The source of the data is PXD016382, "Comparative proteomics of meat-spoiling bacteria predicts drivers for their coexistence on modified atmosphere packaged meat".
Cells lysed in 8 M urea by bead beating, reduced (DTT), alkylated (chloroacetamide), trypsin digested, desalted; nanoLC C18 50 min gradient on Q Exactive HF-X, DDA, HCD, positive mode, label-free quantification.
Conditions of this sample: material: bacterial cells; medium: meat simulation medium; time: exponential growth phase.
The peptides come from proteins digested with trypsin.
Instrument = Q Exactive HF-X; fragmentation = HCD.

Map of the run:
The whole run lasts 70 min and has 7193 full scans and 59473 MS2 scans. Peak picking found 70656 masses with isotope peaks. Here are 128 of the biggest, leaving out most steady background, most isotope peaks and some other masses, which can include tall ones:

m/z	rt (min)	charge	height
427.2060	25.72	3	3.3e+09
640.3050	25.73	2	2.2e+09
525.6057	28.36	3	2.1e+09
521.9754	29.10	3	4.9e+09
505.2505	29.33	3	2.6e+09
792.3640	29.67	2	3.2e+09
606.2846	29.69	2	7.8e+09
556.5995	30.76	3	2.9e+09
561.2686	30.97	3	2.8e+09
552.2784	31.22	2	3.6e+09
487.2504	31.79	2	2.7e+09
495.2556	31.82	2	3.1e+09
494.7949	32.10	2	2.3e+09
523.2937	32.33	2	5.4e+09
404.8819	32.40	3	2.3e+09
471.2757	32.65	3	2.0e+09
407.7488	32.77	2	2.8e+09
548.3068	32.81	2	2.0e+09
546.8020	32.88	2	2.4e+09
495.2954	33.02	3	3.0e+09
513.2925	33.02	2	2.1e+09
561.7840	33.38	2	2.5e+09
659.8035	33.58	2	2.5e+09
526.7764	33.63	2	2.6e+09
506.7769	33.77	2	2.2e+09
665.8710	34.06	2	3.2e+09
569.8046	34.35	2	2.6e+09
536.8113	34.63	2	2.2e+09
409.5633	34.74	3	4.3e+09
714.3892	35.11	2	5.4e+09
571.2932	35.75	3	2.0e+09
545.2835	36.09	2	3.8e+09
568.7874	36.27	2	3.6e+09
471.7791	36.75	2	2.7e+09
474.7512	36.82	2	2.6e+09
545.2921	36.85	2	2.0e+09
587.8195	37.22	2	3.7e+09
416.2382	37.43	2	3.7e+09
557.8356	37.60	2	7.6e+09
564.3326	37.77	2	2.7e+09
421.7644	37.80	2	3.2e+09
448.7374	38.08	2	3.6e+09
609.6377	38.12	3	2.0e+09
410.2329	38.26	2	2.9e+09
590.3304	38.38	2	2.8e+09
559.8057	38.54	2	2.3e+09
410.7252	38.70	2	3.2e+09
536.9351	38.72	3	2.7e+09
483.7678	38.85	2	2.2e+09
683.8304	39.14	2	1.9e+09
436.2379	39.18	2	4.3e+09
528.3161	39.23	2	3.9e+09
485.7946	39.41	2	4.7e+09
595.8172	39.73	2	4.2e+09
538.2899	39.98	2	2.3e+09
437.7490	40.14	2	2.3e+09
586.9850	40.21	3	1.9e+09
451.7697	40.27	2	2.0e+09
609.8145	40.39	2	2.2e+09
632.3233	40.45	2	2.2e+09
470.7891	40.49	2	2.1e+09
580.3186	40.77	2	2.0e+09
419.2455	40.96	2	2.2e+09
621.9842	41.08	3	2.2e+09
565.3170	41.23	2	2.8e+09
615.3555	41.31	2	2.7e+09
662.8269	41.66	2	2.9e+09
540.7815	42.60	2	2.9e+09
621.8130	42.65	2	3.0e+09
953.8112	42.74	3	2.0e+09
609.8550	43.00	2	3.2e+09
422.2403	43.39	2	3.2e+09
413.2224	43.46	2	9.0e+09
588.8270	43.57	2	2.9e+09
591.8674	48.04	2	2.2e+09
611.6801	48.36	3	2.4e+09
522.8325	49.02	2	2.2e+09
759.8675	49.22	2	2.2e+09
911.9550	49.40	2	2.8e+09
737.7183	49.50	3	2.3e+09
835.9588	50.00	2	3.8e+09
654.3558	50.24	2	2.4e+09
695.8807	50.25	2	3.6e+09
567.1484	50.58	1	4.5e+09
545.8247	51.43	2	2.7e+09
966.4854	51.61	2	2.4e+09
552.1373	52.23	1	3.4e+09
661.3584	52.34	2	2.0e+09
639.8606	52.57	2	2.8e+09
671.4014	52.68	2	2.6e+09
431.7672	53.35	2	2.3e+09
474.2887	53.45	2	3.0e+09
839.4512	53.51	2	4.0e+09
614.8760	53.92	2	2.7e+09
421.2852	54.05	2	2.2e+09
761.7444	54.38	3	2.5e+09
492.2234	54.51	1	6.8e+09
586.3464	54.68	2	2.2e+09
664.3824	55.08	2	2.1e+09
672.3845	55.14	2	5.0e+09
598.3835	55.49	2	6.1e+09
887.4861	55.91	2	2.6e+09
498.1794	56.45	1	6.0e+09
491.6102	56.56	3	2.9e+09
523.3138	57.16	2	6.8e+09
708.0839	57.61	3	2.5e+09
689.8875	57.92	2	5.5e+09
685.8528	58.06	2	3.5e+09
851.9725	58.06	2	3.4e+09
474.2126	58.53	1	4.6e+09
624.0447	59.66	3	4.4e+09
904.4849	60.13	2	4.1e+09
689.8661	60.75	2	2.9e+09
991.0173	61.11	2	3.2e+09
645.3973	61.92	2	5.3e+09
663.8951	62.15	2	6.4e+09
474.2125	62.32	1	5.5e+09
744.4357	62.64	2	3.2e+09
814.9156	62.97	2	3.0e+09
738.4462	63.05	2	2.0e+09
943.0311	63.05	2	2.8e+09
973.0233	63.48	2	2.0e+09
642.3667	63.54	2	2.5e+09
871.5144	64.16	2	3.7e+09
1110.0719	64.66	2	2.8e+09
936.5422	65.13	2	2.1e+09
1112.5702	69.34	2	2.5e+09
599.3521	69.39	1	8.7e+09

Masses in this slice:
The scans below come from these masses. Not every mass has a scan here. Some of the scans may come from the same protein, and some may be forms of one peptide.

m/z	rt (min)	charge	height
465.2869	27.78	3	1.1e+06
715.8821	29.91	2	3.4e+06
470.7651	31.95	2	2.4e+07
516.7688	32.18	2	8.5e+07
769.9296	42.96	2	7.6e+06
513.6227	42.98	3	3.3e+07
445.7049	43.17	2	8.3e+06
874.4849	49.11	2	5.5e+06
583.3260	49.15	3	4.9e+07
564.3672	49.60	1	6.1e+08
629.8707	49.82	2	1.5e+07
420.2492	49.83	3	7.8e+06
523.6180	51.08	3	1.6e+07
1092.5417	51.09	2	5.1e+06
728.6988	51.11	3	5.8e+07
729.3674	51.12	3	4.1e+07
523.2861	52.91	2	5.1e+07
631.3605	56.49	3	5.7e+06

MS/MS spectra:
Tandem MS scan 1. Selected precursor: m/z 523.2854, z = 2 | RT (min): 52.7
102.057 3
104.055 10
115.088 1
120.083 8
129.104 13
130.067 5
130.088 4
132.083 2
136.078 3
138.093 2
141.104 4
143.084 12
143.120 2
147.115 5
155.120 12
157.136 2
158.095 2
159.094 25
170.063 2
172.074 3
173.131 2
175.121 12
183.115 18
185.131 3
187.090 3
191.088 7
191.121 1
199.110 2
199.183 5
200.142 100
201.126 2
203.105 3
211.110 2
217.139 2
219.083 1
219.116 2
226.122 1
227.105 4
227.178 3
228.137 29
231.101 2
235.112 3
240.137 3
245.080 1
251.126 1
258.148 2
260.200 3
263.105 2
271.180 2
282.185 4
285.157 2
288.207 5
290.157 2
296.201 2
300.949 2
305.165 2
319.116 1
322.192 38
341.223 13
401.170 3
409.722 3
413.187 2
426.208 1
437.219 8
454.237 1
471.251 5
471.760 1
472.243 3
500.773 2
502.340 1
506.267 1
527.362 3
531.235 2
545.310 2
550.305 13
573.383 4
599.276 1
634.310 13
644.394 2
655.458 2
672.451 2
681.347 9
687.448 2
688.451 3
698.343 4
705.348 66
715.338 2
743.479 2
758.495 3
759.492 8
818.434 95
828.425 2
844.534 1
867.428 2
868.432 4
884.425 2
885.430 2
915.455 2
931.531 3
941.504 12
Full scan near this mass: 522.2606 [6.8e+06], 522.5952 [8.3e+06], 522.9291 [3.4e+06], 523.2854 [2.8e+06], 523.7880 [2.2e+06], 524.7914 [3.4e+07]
First choice: unknown

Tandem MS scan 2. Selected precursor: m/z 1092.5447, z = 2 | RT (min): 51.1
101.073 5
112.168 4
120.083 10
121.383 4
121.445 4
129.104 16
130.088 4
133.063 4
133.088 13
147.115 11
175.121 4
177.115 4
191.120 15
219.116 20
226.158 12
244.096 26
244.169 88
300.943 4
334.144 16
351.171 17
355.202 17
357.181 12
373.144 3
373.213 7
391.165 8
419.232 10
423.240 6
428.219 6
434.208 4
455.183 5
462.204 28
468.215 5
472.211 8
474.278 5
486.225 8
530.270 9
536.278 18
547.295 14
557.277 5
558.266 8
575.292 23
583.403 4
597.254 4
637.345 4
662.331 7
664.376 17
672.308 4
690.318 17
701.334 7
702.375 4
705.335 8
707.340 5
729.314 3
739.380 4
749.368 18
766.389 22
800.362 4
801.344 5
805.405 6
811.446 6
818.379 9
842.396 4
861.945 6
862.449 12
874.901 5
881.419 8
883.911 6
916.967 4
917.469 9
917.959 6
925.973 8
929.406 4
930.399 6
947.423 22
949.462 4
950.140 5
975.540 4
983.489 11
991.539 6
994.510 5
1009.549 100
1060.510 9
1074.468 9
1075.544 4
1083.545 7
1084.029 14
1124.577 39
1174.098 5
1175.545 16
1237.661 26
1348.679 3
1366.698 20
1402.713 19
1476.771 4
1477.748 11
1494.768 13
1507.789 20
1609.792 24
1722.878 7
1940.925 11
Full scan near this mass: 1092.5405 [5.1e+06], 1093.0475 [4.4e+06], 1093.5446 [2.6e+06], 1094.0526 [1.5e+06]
First choice: AFDQLDQEIDPTFKYEPK (confidence 0.99)
Peak labels: imm Q 101.073, imm F 120.083, y1-H2O+ 129.104, y1-NH3+ 130.088, y1+ 147.115, a2+ 191.120, b2+ 219.116, y2-H2O+ 226.158, internal-DQ 244.096, y2+ 244.169, b3+ 334.144, y3-H2O+ 355.202, internal-DQL 357.181, y3+ 373.213, internal-FDQ 391.165, a4+ 434.208, b4+ 462.204, internal-DQLD 472.211, internal-PTFK 474.278, internal-LDQE 486.225, y4+ 536.278, a5+ 547.295, b5-H2O+ 557.277, b5-NH3+ 558.266, b5+ 575.292, internal-PTFKY 637.345, y5+ 664.376, b6-H2O+ 672.308, b6+ 690.318, y12-NH3++ 739.380, internal-PTFKYE 766.389, b7-H2O+ 800.362, y13++ 805.405, y6+ 811.446, b7+ 818.379, y14++ 861.945, y14++ iso1 862.449, y15-H2O++ 916.967, y15-NH3++ 917.469, y15++ 925.973, b8-H2O+ 929.406, b8-NH3+ 930.399, b8+ 947.423, y16++ 983.489, y8-H2O+ 991.539, y8+ 1009.549, b9+ 1060.510, precursor-H2O++ 1083.545, precursor-NH3++ 1084.029, y9+ 1124.577, b10+ 1175.545, y10+ 1237.661, y11+ 1366.698, y12-NH3+ 1477.748, y12+ 1494.768, y13+ 1609.792, y14+ 1722.878, b16+ 1940.925

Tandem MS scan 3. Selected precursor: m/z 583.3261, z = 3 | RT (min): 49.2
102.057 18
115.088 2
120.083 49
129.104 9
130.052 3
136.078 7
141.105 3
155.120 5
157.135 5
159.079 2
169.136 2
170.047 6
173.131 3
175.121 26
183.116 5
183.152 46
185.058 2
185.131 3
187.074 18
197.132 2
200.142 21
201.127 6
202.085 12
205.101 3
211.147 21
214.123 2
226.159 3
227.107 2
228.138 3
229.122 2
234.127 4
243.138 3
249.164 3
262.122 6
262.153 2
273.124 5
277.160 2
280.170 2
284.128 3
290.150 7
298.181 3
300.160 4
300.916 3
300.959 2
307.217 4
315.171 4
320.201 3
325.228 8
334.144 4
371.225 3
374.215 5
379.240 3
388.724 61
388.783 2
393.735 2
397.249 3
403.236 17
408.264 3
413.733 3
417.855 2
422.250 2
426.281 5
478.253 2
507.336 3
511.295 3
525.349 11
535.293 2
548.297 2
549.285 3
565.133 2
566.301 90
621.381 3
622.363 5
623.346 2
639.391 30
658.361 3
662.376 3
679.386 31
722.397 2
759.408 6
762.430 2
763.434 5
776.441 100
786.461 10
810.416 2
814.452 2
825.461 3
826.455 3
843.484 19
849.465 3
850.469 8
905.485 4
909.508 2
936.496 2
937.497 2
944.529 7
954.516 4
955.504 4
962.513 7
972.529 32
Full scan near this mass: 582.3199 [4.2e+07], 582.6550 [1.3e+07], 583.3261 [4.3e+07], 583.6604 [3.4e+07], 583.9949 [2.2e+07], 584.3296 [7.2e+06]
First choice: KPVTVNFGEPIYIDR (confidence 0.99)
Peak labels: imm E 102.057, imm F 120.083, imm Y 136.078, internal-GE-CO 159.079, internal-PV-CO 169.136, internal-VT-CO 173.131, y1+ 175.121, internal-VT-H2O 183.116, internal-PI-CO 183.152, internal-GE 187.074, internal-PV 197.132, internal-VT 201.127, internal-FG 205.101, internal-PI 211.147, internal-VN 214.123, b2+ 226.159, internal-EP 227.107, internal-ID 229.122, internal-NF-CO 234.127, internal-IY-CO 249.164, internal-NF 262.122, y2-NH3+ 273.124, internal-IY 277.160, internal-PVT-H2O 280.170, internal-GEP 284.128, y2+ 290.150, internal-PVT 298.181, b3-H2O+ 307.217, b6++ 320.201, b3+ 325.228, internal-FGE 334.144, internal-PIY 374.215, y6++ 388.724, b7++ 393.735, internal-PVTV 397.249, y3+ 403.236, b4-H2O+ 408.264, b8-NH3++ 413.733, b8++ 422.250, b4+ 426.281, b9-NH3++ 478.253, b5-H2O+ 507.336, internal-PVTVN 511.295, b5+ 525.349, b10++ 535.293, y4+ 566.301, b6-H2O+ 621.381, b6-NH3+ 622.363, b6+ 639.391, internal-PVTVNF 658.361, y5+ 679.386, y6-NH3+ 759.408, y6+ 776.441, b7+ 786.461, b8-NH3+ 826.455, b8+ 843.484, y7+ 905.485, a9+ 944.529, b9-H2O+ 954.516, b9-NH3+ 955.504, y8+ 962.513, b9+ 972.529
Likely also present: SNLSTLMLER/2 at m/z 582.32, with b2+ 202.085, b3+ 315.171, y4+ 548.297, y6+ 762.430, y7+ 849.465

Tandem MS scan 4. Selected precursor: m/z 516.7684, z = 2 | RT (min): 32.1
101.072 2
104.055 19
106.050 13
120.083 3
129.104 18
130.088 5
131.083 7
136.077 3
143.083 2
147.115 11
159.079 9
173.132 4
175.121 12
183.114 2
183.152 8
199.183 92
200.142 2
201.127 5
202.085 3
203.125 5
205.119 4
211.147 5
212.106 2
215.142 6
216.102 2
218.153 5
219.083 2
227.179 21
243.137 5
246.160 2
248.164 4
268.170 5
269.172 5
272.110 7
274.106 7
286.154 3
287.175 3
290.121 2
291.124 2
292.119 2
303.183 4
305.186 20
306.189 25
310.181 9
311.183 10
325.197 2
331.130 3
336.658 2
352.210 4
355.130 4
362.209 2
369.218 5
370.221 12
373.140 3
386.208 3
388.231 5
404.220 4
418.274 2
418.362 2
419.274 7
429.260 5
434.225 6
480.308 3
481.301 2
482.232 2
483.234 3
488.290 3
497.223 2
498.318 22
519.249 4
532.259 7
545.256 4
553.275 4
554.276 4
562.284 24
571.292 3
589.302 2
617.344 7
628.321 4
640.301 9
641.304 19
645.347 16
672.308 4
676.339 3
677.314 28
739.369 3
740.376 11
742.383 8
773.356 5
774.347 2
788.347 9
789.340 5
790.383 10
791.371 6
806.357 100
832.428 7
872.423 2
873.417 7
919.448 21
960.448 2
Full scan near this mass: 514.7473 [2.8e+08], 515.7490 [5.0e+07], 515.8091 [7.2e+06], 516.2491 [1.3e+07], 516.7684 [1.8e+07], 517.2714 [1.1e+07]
First choice: LIEDQMQR (confidence 0.99)
Peak labels: imm Q 101.072, imm M 104.055, y1+ 175.121, a2+ 199.183, internal-IE-CO 215.142, b2+ 227.179, internal-IE 243.137, y2-NH3+ 286.154, y2+ 303.183, internal-EDQ-H2O 355.130, internal-EDQ 373.140, y3+ 434.225, y4-NH3+ 545.256, y4+ 562.284, y5+ 677.314, y6-H2O+ 788.347, y6+ 806.357, y7+ 919.448
Likely also present: KMASNIINSANGEAK/3 at m/z 516.61, with y1+ 147.115, y2+ 218.153, y4+ 404.220, b5+ 532.259, y6+ 589.302, b6+ 645.347, y7+ 676.339, y8+ 790.383

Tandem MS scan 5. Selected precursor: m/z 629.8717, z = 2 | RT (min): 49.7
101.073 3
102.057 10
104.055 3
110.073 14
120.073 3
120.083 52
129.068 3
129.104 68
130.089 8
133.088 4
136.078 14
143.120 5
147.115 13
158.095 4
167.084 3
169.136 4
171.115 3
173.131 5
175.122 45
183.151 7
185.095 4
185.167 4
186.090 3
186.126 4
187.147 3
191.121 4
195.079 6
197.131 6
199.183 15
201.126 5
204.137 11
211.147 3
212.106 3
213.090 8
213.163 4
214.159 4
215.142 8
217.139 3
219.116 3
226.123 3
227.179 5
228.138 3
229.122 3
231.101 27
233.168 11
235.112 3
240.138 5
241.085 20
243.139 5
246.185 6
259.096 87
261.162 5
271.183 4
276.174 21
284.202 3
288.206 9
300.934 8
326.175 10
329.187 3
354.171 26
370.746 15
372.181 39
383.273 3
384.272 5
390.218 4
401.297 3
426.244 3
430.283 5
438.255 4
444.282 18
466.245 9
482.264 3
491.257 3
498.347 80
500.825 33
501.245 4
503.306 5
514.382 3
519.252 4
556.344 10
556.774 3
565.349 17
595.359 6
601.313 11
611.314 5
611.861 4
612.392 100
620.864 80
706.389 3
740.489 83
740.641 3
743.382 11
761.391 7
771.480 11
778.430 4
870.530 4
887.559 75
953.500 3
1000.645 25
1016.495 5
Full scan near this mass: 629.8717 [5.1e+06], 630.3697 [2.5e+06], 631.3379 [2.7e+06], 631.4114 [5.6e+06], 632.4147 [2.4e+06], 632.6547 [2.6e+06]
First choice: EELFKNPLLR (confidence 0.99)
Peak labels: a1+ 102.057, imm F 120.083, y1-NH3+ 158.095, y1+ 175.122, internal-PL-CO 183.151, internal-LL-CO 199.183, internal-PL 211.147, internal-NP 212.106, internal-EL-CO 215.142, internal-LL 227.179, a2+ 231.101, internal-LF-CO 233.168, b2-H2O+ 241.085, internal-EL 243.139, b2+ 259.096, internal-LF 261.162, y2-NH3+ 271.183, internal-FK 276.174, y2+ 288.206, b3-H2O+ 354.171, y6++ 370.746, b3+ 372.181, internal-FKN 390.218, y3+ 401.297, y7++ 444.282, a4+ 491.257, y4+ 498.347, y8++ 500.825, b4-H2O+ 501.245, internal-LFKN 503.306, b4+ 519.252, y9-H2O++ 556.344, y9++ 565.349, y5-NH3+ 595.359, y5+ 612.392, precursor-H2O++ 620.864, y6+ 740.489, b6-H2O+ 743.382, b6+ 761.391, y7-NH3+ 870.530, y7+ 887.559, y8+ 1000.645

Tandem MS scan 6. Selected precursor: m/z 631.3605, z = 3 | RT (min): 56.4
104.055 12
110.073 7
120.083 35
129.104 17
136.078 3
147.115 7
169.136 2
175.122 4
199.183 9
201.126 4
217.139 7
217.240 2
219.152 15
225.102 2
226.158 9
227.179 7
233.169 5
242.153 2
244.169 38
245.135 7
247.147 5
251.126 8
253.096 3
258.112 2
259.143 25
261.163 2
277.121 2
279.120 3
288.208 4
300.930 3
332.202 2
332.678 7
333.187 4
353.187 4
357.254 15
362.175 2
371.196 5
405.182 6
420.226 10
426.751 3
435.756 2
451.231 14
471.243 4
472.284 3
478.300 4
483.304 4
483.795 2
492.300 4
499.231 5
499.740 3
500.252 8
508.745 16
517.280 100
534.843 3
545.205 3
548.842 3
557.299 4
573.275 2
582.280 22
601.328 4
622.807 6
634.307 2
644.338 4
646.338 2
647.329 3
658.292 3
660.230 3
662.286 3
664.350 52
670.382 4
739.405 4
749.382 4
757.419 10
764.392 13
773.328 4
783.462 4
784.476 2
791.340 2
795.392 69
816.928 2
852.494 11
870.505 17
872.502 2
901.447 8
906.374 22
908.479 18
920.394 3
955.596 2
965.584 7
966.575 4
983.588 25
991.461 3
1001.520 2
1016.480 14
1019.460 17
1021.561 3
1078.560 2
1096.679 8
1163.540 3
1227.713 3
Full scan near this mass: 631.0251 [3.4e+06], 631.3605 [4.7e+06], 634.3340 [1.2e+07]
First choice: ILKEGELSLIMFPSGTR via the M+1 peak (confidence 0.99)
Peak labels: imm M 104.055, imm F 120.083, b3-H2O++ 169.136, y1+ 175.122, a2+ 199.183, internal-LS 201.126, internal-IM-CO 217.139, b2+ 227.179, internal-IM 245.135, internal-MF-CO 251.126, y5++ 259.143, internal-MF 279.120, y6++ 332.678, y4+ 420.226, b8-H2O++ 426.751, b8++ 435.756, b9++ 492.300, y5-NH3+ 500.252, y5+ 517.280, b10++ 548.842, y6-H2O+ 646.338, y6-NH3+ 647.329, y6+ 664.350, b6+ 670.382, b7+ 783.462, y7+ 795.392, b8-H2O+ 852.494, b8+ 870.505, y8+ 908.479, a9+ 955.596, b9-H2O+ 965.584, b9+ 983.588, y9+ 1021.561, b10+ 1096.679, b11+ 1227.713

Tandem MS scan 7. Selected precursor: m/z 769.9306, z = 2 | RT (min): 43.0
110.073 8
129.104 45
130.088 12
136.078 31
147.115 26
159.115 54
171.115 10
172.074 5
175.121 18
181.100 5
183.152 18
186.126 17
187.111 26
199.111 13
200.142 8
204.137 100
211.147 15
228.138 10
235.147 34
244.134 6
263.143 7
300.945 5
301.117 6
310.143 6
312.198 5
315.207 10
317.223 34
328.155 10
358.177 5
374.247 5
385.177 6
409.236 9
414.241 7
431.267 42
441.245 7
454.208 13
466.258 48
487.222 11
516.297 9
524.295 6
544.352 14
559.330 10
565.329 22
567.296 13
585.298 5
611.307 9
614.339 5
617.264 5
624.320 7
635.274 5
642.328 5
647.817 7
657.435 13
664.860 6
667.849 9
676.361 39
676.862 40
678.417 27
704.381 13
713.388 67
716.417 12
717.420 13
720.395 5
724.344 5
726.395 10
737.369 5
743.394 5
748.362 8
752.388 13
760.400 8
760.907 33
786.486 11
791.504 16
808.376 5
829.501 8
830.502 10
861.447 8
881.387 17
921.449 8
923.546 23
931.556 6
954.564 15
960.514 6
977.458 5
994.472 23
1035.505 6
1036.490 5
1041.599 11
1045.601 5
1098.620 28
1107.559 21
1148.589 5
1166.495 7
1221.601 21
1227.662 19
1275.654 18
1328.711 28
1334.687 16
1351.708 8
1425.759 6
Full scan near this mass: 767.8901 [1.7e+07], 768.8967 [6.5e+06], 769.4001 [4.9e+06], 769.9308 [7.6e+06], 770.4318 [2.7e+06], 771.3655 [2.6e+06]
First choice: IPTEGSYILVGPHR (confidence 0.99)
Peak labels: imm H 110.073, imm Y 136.078, y1+ 175.121, a2+ 183.152, b2+ 211.147, internal-PTE-H2O 310.143, b3+ 312.198, internal-PTE 328.155, internal-PTEG 385.177, y3+ 409.236, b4+ 441.245, y4+ 466.258, y5+ 565.329, b6+ 585.298, y11++ 614.339, internal-PTEGSY 635.274, y12++ 664.860, y6+ 678.417, y13-H2O++ 704.381, y13++ 713.388, b7+ 748.362, y7+ 791.504, b8+ 861.447, y8+ 954.564, y9+ 1041.599, y10+ 1098.620, y12+ 1328.711, y13+ 1425.759

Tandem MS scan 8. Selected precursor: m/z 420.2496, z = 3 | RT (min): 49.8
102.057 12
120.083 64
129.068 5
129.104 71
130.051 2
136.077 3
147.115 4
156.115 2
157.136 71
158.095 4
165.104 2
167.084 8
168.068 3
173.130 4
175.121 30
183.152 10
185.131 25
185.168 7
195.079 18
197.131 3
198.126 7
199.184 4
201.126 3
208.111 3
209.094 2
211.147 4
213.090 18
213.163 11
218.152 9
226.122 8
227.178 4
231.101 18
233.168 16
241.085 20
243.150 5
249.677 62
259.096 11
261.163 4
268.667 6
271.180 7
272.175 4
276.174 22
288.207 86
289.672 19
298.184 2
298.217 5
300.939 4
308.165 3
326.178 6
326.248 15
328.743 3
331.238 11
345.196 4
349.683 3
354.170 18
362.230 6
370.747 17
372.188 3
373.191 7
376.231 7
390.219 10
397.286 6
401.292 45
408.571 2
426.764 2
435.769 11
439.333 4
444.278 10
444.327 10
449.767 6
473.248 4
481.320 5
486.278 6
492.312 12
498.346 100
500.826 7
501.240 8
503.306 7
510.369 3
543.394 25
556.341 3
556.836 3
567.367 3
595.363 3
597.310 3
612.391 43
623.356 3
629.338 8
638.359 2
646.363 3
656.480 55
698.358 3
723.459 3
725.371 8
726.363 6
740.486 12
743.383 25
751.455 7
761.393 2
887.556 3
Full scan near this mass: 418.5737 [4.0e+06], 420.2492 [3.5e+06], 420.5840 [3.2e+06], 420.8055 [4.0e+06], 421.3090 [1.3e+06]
The same neutral mass as scan 5, at another charge and at about the same time. Recurring here: that scan's y3+, y4+, y5+, y6+, y6++, y7+, y7++ and y8++.
First choice: EELFKNPLLR (confidence 0.99)
Peak labels: a1+ 102.057, imm F 120.083, y1-NH3+ 158.095, y1+ 175.121, internal-PL-CO 183.152, internal-LL-CO 199.184, internal-PL 211.147, internal-LL 227.178, a2+ 231.101, internal-LF-CO 233.168, b2-H2O+ 241.085, internal-KN 243.150, y4++ 249.677, b2+ 259.096, internal-LF 261.163, y2-NH3+ 271.180, internal-FK 276.174, y2+ 288.207, y5-NH3++ 298.184, b3-H2O+ 354.170, y6-NH3++ 362.230, y6++ 370.747, internal-FKN 390.219, y3+ 401.292, y7-NH3++ 435.769, y7++ 444.278, y4-NH3+ 481.320, y8-NH3++ 492.312, y4+ 498.346, y8++ 500.826, b4-H2O+ 501.240, internal-LFKN 503.306, y9-H2O++ 556.341, y9-NH3++ 556.836, y5-NH3+ 595.363, y5+ 612.391, b5-H2O+ 629.338, y6-NH3+ 723.459, y6+ 740.486, b6-H2O+ 743.383, b6+ 761.393, y7+ 887.556
Likely also present: AIIVIIAK/2 at m/z 420.81, with y1+ 147.115, b2+ 185.131, y2+ 218.152, b3+ 298.217, y3+ 331.238, b4+ 397.286, y4+ 444.327, b5+ 510.369, y5+ 543.394, y6+ 656.480

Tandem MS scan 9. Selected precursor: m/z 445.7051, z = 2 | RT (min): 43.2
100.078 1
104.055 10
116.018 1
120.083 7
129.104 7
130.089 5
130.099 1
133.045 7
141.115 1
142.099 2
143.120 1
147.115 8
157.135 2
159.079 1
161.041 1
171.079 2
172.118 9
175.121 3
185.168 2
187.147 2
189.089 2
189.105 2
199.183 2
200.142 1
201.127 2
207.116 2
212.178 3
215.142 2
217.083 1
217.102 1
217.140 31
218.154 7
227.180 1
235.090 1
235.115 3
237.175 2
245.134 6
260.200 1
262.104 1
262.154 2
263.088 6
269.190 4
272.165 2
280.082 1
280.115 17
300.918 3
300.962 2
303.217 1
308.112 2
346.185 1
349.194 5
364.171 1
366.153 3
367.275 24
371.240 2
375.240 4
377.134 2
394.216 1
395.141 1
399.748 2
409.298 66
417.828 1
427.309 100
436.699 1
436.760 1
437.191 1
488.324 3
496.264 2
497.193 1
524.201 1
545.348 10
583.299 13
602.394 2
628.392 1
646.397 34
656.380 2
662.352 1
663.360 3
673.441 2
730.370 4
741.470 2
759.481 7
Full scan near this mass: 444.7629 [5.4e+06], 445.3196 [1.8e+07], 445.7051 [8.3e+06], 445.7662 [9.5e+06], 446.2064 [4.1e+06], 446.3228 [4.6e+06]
First choice: C(+57.02)FSFMAK (confidence 0.99)
Peak labels: imm M 104.055, imm F 120.083, y1-H2O+ 129.104, y1-NH3+ 130.089, a1+ 133.045, y1+ 147.115, y2-H2O+ 200.142, y2-NH3+ 201.127, y2+ 218.154, a2+ 280.115, b2+ 308.112, y3+ 349.194, b3-H2O+ 377.134, b3+ 395.141, precursor-H2O++ 436.699, precursor-NH3++ 437.191, y4+ 496.264, b4-H2O+ 524.201, y5+ 583.299, y6+ 730.370
Likely also present: MLTGLISR/2 at m/z 445.77, with y1+ 175.121, b2+ 245.134, y2+ 262.154, b3+ 346.185, y3+ 375.240, y4+ 488.324, y5+ 545.348, y6+ 646.397, y7+ 759.481

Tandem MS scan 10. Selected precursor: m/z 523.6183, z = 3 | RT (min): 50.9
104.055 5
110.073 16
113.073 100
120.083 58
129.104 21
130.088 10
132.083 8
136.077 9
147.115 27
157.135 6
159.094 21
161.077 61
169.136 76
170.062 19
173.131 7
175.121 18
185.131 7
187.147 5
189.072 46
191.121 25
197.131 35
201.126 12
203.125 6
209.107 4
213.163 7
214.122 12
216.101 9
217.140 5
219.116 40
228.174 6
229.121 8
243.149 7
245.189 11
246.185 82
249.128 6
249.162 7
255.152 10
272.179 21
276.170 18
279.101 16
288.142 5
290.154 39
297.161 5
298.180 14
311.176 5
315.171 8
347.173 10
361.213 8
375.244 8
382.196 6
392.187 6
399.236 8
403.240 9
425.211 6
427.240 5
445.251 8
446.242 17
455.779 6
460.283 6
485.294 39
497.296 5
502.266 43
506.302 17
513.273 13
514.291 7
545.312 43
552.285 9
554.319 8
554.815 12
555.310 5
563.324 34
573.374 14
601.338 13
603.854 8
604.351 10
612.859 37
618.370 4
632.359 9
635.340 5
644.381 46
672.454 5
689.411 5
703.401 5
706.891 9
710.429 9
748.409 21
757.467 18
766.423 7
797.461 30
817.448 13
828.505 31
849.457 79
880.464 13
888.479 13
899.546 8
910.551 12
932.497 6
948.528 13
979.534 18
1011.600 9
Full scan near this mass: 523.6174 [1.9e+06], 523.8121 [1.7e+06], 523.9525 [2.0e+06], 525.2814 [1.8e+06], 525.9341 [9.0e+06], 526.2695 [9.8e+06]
First choice: WIMLHANAFPVNR (confidence 0.90)
Peak labels: imm M 104.055, imm H 110.073, imm F 120.083, imm W 159.094, y1+ 175.121, y4++ 243.149, a2+ 272.179, b7-NH3++ 425.211, y4+ 485.294, y9++ 513.273, y5+ 632.359, y11++ 635.340, y6+ 703.401, y7+ 817.448, y8+ 888.479
Likely also present: FAALVVVGDR/2 at m/z 523.81, with b2+ 219.116, b3+ 290.154, y3+ 347.173, b4+ 403.240, y4+ 446.242, y5+ 545.312, y6+ 644.381, b8+ 757.467, y8+ 828.505, y9+ 899.546

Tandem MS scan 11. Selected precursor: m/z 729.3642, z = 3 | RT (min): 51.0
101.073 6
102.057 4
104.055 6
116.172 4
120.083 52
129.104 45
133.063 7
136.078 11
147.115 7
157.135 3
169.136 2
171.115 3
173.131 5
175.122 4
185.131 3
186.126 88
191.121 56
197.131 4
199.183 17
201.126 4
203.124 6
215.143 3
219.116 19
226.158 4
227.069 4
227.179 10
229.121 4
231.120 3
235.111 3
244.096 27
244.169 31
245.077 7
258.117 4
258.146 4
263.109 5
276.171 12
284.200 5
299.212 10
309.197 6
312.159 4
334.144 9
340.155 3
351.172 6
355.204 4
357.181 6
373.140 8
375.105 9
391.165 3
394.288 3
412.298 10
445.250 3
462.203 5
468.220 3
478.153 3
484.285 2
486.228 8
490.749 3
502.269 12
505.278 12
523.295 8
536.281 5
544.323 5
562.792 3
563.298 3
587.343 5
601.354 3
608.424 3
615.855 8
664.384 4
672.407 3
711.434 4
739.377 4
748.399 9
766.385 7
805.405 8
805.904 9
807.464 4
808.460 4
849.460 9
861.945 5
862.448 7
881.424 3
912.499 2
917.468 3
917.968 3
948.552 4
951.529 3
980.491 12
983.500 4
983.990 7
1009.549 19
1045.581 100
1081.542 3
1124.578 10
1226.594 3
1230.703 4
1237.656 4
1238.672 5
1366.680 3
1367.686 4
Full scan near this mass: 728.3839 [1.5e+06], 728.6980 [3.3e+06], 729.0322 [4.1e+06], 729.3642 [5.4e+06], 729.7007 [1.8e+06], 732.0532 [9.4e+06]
First choice: AFDQLDQEIDPTFKYEPK via the M+2 peak (confidence 0.95)
Peak labels: imm Q 101.073, imm E 102.057, imm F 120.083, y1-H2O+ 129.104, imm Y 136.078, y1+ 147.115, a2+ 191.121, b2+ 219.116, y2-H2O+ 226.158, y2+ 244.169, b3+ 334.144, y3-H2O+ 355.204, internal-DQL 357.181, internal-DQE 373.140, internal-FDQ 391.165, b4+ 462.203, internal-LDQE 486.228, y8++ 505.278, y4+ 536.281, y9++ 562.792, y9++ iso1 563.298, y12-NH3++ 739.377, internal-PTFKYE 766.385, y13++ 805.405, y13++ iso1 805.904, y14++ 861.945, y14++ iso1 862.448, y7+ 912.499, y15-NH3++ 917.468, y15-NH3++ iso1 917.968, y8+ 1009.549, y9+ 1124.578, y10+ 1237.656

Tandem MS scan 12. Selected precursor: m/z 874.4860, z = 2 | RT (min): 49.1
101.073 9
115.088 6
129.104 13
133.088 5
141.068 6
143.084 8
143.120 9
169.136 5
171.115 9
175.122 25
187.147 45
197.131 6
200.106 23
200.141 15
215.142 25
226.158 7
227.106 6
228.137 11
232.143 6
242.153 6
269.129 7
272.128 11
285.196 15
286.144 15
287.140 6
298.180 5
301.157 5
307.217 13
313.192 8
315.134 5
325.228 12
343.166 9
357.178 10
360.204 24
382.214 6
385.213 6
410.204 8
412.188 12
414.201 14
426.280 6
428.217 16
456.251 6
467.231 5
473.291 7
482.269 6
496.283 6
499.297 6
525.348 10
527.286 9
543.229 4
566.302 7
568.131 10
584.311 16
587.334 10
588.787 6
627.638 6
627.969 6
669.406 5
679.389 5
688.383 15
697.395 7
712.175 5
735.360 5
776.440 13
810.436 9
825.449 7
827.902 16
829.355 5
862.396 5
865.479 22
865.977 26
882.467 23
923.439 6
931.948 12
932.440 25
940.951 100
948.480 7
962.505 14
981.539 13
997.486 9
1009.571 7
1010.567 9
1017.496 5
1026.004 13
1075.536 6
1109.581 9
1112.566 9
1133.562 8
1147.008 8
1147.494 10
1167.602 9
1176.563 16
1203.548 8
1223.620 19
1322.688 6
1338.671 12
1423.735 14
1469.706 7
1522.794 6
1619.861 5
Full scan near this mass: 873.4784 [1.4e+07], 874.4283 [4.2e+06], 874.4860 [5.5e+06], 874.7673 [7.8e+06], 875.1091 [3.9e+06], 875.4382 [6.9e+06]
The same neutral mass as scan 3, at another charge and at about the same time. Recurring here: scan 3's b3+, b4+, b5+, y1+, y4+, y5+, y6+ and y8+.
First choice: KPVTVNFGEPIYIDR (confidence 0.99)
Peak labels: y1+ 175.122, b2+ 226.158, b3-H2O+ 307.217, b3+ 325.228, b4+ 426.280, b5+ 525.348, y4+ 566.302, y5+ 679.389, y6+ 776.440, y14++ 810.436, precursor-H2O++ 865.479, precursor-NH3++ 865.977, y8+ 962.505, y9+ 1109.581, y10+ 1223.620, y11+ 1322.688, y12+ 1423.735, y13+ 1522.794, y14+ 1619.861

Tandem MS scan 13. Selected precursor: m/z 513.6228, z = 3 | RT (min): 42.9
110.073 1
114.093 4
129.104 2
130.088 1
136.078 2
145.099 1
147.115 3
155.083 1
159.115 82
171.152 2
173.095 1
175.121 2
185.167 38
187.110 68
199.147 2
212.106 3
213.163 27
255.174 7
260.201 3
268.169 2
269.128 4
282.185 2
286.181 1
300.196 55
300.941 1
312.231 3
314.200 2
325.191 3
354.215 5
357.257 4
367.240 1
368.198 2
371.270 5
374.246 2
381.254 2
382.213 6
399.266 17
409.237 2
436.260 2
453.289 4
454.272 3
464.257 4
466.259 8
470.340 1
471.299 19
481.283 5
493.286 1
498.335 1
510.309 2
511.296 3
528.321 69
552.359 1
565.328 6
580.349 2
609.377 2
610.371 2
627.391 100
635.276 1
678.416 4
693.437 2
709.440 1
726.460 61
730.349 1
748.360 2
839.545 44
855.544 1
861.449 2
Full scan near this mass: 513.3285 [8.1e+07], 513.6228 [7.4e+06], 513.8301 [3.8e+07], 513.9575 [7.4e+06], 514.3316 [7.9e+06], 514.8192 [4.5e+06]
Same neutral mass as scan 7, at another charge and at about the same time. Shared peaks include scan 7's b7+, b8+, y1+, y3+, y4+, y5+ and y6+.
First choice: IPTEGSYILVGPHR (confidence 0.90)
Peak labels: imm H 110.073, imm Y 136.078, y1+ 175.121, y3+ 409.237, y4+ 466.259, y5+ 565.328, y6+ 678.416, b7-H2O+ 730.349, b7+ 748.360, b8+ 861.449
Likely also present: SVIVVGPNLK/2 at m/z 513.33, with y1+ 147.115, b2+ 187.110, y2+ 260.201, b3+ 300.196, y3+ 374.246, b4+ 399.266, y4+ 471.299, b5+ 498.335, y5+ 528.321, y6+ 627.391, y7+ 726.460, y8+ 839.545

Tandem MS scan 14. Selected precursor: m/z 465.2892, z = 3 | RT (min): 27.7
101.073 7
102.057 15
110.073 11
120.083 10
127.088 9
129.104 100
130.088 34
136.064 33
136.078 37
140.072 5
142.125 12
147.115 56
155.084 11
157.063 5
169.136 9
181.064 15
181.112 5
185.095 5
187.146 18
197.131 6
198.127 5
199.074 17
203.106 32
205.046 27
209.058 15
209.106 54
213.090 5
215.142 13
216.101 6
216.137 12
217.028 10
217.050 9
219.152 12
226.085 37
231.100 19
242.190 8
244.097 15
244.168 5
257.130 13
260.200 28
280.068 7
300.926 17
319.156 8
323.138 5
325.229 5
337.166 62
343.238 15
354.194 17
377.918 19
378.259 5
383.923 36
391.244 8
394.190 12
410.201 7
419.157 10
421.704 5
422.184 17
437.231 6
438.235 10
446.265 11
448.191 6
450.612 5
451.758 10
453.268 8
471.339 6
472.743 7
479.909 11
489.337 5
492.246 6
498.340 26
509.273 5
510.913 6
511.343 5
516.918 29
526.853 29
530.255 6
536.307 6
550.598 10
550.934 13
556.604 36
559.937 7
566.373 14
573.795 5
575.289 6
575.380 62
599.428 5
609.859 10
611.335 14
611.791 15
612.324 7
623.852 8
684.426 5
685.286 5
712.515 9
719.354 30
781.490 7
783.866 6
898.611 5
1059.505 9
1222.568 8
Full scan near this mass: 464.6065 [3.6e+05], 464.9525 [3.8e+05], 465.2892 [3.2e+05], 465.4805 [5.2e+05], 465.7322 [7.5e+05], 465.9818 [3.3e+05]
First choice: ENPGPSVIKKPVK via the M+1 peak (confidence 0.99)
Peak labels: a1+ 102.057, y1-H2O+ 129.104, y1-NH3+ 130.088, y1+ 147.115, a2+ 216.101, b2-H2O+ 226.085, b2+ 244.097, b3-H2O+ 323.138, y3-H2O+ 325.229, y3+ 343.238, y11+++ 383.923, y4+ 471.339, y9-H2O++ 489.337, y9++ 498.340, y10++ 526.853, y11-H2O++ 566.373, y11++ 575.380, y5+ 599.428, y6+ 712.515, y8+ 898.611

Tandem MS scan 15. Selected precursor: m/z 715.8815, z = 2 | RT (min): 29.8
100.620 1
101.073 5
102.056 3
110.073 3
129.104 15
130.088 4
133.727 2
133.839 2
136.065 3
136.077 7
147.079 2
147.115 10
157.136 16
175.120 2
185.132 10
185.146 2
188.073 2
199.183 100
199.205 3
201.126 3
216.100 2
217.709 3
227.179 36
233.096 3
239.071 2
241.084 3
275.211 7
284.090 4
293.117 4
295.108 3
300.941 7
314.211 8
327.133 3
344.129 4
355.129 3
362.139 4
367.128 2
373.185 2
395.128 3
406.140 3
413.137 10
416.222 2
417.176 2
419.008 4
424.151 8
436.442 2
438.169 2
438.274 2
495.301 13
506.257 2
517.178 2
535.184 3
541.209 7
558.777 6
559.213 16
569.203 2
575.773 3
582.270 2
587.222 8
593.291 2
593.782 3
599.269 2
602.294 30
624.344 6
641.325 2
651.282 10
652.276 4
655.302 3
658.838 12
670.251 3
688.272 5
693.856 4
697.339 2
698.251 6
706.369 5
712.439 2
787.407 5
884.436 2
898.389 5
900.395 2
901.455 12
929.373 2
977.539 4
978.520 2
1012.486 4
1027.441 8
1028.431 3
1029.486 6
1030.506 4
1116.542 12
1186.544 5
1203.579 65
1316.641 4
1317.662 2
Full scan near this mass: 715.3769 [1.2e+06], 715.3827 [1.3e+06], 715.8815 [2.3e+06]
First choice: unidentified

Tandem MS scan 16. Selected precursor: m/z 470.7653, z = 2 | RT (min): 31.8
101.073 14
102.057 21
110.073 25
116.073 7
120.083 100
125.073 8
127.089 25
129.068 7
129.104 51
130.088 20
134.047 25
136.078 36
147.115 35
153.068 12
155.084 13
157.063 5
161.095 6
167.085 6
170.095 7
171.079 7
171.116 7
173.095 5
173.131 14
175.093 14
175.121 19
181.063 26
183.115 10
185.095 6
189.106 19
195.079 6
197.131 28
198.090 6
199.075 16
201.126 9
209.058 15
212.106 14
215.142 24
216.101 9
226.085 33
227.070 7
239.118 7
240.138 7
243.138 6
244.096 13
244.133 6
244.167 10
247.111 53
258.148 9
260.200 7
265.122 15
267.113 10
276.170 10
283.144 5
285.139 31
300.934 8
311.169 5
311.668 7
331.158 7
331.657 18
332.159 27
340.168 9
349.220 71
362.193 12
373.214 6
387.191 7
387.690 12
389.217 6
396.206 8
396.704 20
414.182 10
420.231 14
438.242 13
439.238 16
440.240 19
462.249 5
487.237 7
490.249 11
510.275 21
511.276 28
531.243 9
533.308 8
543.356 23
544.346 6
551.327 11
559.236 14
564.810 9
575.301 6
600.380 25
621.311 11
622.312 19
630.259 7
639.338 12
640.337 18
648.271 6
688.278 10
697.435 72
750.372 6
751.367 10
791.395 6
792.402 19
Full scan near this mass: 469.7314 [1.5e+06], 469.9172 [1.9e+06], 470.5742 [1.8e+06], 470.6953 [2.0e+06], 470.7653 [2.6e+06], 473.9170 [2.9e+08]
First choice: ENPGPSVIK (confidence 0.95)
Peak labels: a1+ 102.057, y1-H2O+ 129.104, y1-NH3+ 130.088, y1+ 147.115, y4-NH3++ 215.142, a2+ 216.101, b2-H2O+ 226.085, b2-NH3+ 227.070, b2+ 244.096, y2+ 260.200, y7++ 349.220, internal-PGPSV 438.242, precursor-NH3++ 462.249, y5+ 543.356, internal-PGPSVI 551.327, y6+ 600.380, y7+ 697.435

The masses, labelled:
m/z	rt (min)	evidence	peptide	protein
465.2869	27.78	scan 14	ENPGPSVIKKPVK via the M+1 peak	1-acyl-sn-glycerol-3-phosphate acyltransferase (A0A2R7ZZN4)
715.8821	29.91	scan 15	unknown	-
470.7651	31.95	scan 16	ENPGPSVIK	1-acyl-sn-glycerol-3-phosphate acyltransferase (A0A2R7ZZN4)
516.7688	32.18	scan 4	LIEDQMQR	1-acyl-sn-glycerol-3-phosphate acyltransferase (A0A2R7ZZN4)
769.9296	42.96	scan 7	IPTEGSYILVGPHR	1-acyl-sn-glycerol-3-phosphate acyltransferase (A0A2R7ZZN4)
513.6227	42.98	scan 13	IPTEGSYILVGPHR	1-acyl-sn-glycerol-3-phosphate acyltransferase (A0A2R7ZZN4)
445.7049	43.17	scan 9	C(+57.02)FSFMAK	1-acyl-sn-glycerol-3-phosphate acyltransferase (A0A2R7ZZN4)
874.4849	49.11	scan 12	KPVTVNFGEPIYIDR	1-acyl-sn-glycerol-3-phosphate acyltransferase (A0A2R7ZZN4)
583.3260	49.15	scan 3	KPVTVNFGEPIYIDR	1-acyl-sn-glycerol-3-phosphate acyltransferase (A0A2R7ZZN4)
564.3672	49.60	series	probably an ethoxylated polymer, in a series with steps of C2H4O	-
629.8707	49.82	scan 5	EELFKNPLLR	1-acyl-sn-glycerol-3-phosphate acyltransferase (A0A2R7ZZN4)
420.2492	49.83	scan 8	EELFKNPLLR	1-acyl-sn-glycerol-3-phosphate acyltransferase (A0A2R7ZZN4)
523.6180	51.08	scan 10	WIMLHANAFPVNR	1-acyl-sn-glycerol-3-phosphate acyltransferase (A0A2R7ZZN4)
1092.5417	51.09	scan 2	AFDQLDQEIDPTFKYEPK	1-acyl-sn-glycerol-3-phosphate acyltransferase (A0A2R7ZZN4)
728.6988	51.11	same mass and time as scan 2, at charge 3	AFDQLDQEIDPTFKYEPK	1-acyl-sn-glycerol-3-phosphate acyltransferase (A0A2R7ZZN4)
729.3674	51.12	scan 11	AFDQLDQEIDPTFKYEPK via the M+2 peak	1-acyl-sn-glycerol-3-phosphate acyltransferase (A0A2R7ZZN4)
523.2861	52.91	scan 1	unknown	-
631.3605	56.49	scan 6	ILKEGELSLIMFPSGTR via the M+1 peak	1-acyl-sn-glycerol-3-phosphate acyltransferase (A0A2R7ZZN4)

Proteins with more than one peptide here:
- Scans 2, 3, 4, 5, 6, 7, 8, 9, 10, 11, 12, 13, 14 and 16: 10 peptides of 1-acyl-sn-glycerol-3-phosphate acyltransferase (CKN69_09345, A0A2R7ZZN4). These scans cover residues 29-42, 58-117, 155-169 and 180-205 of its 206 residues.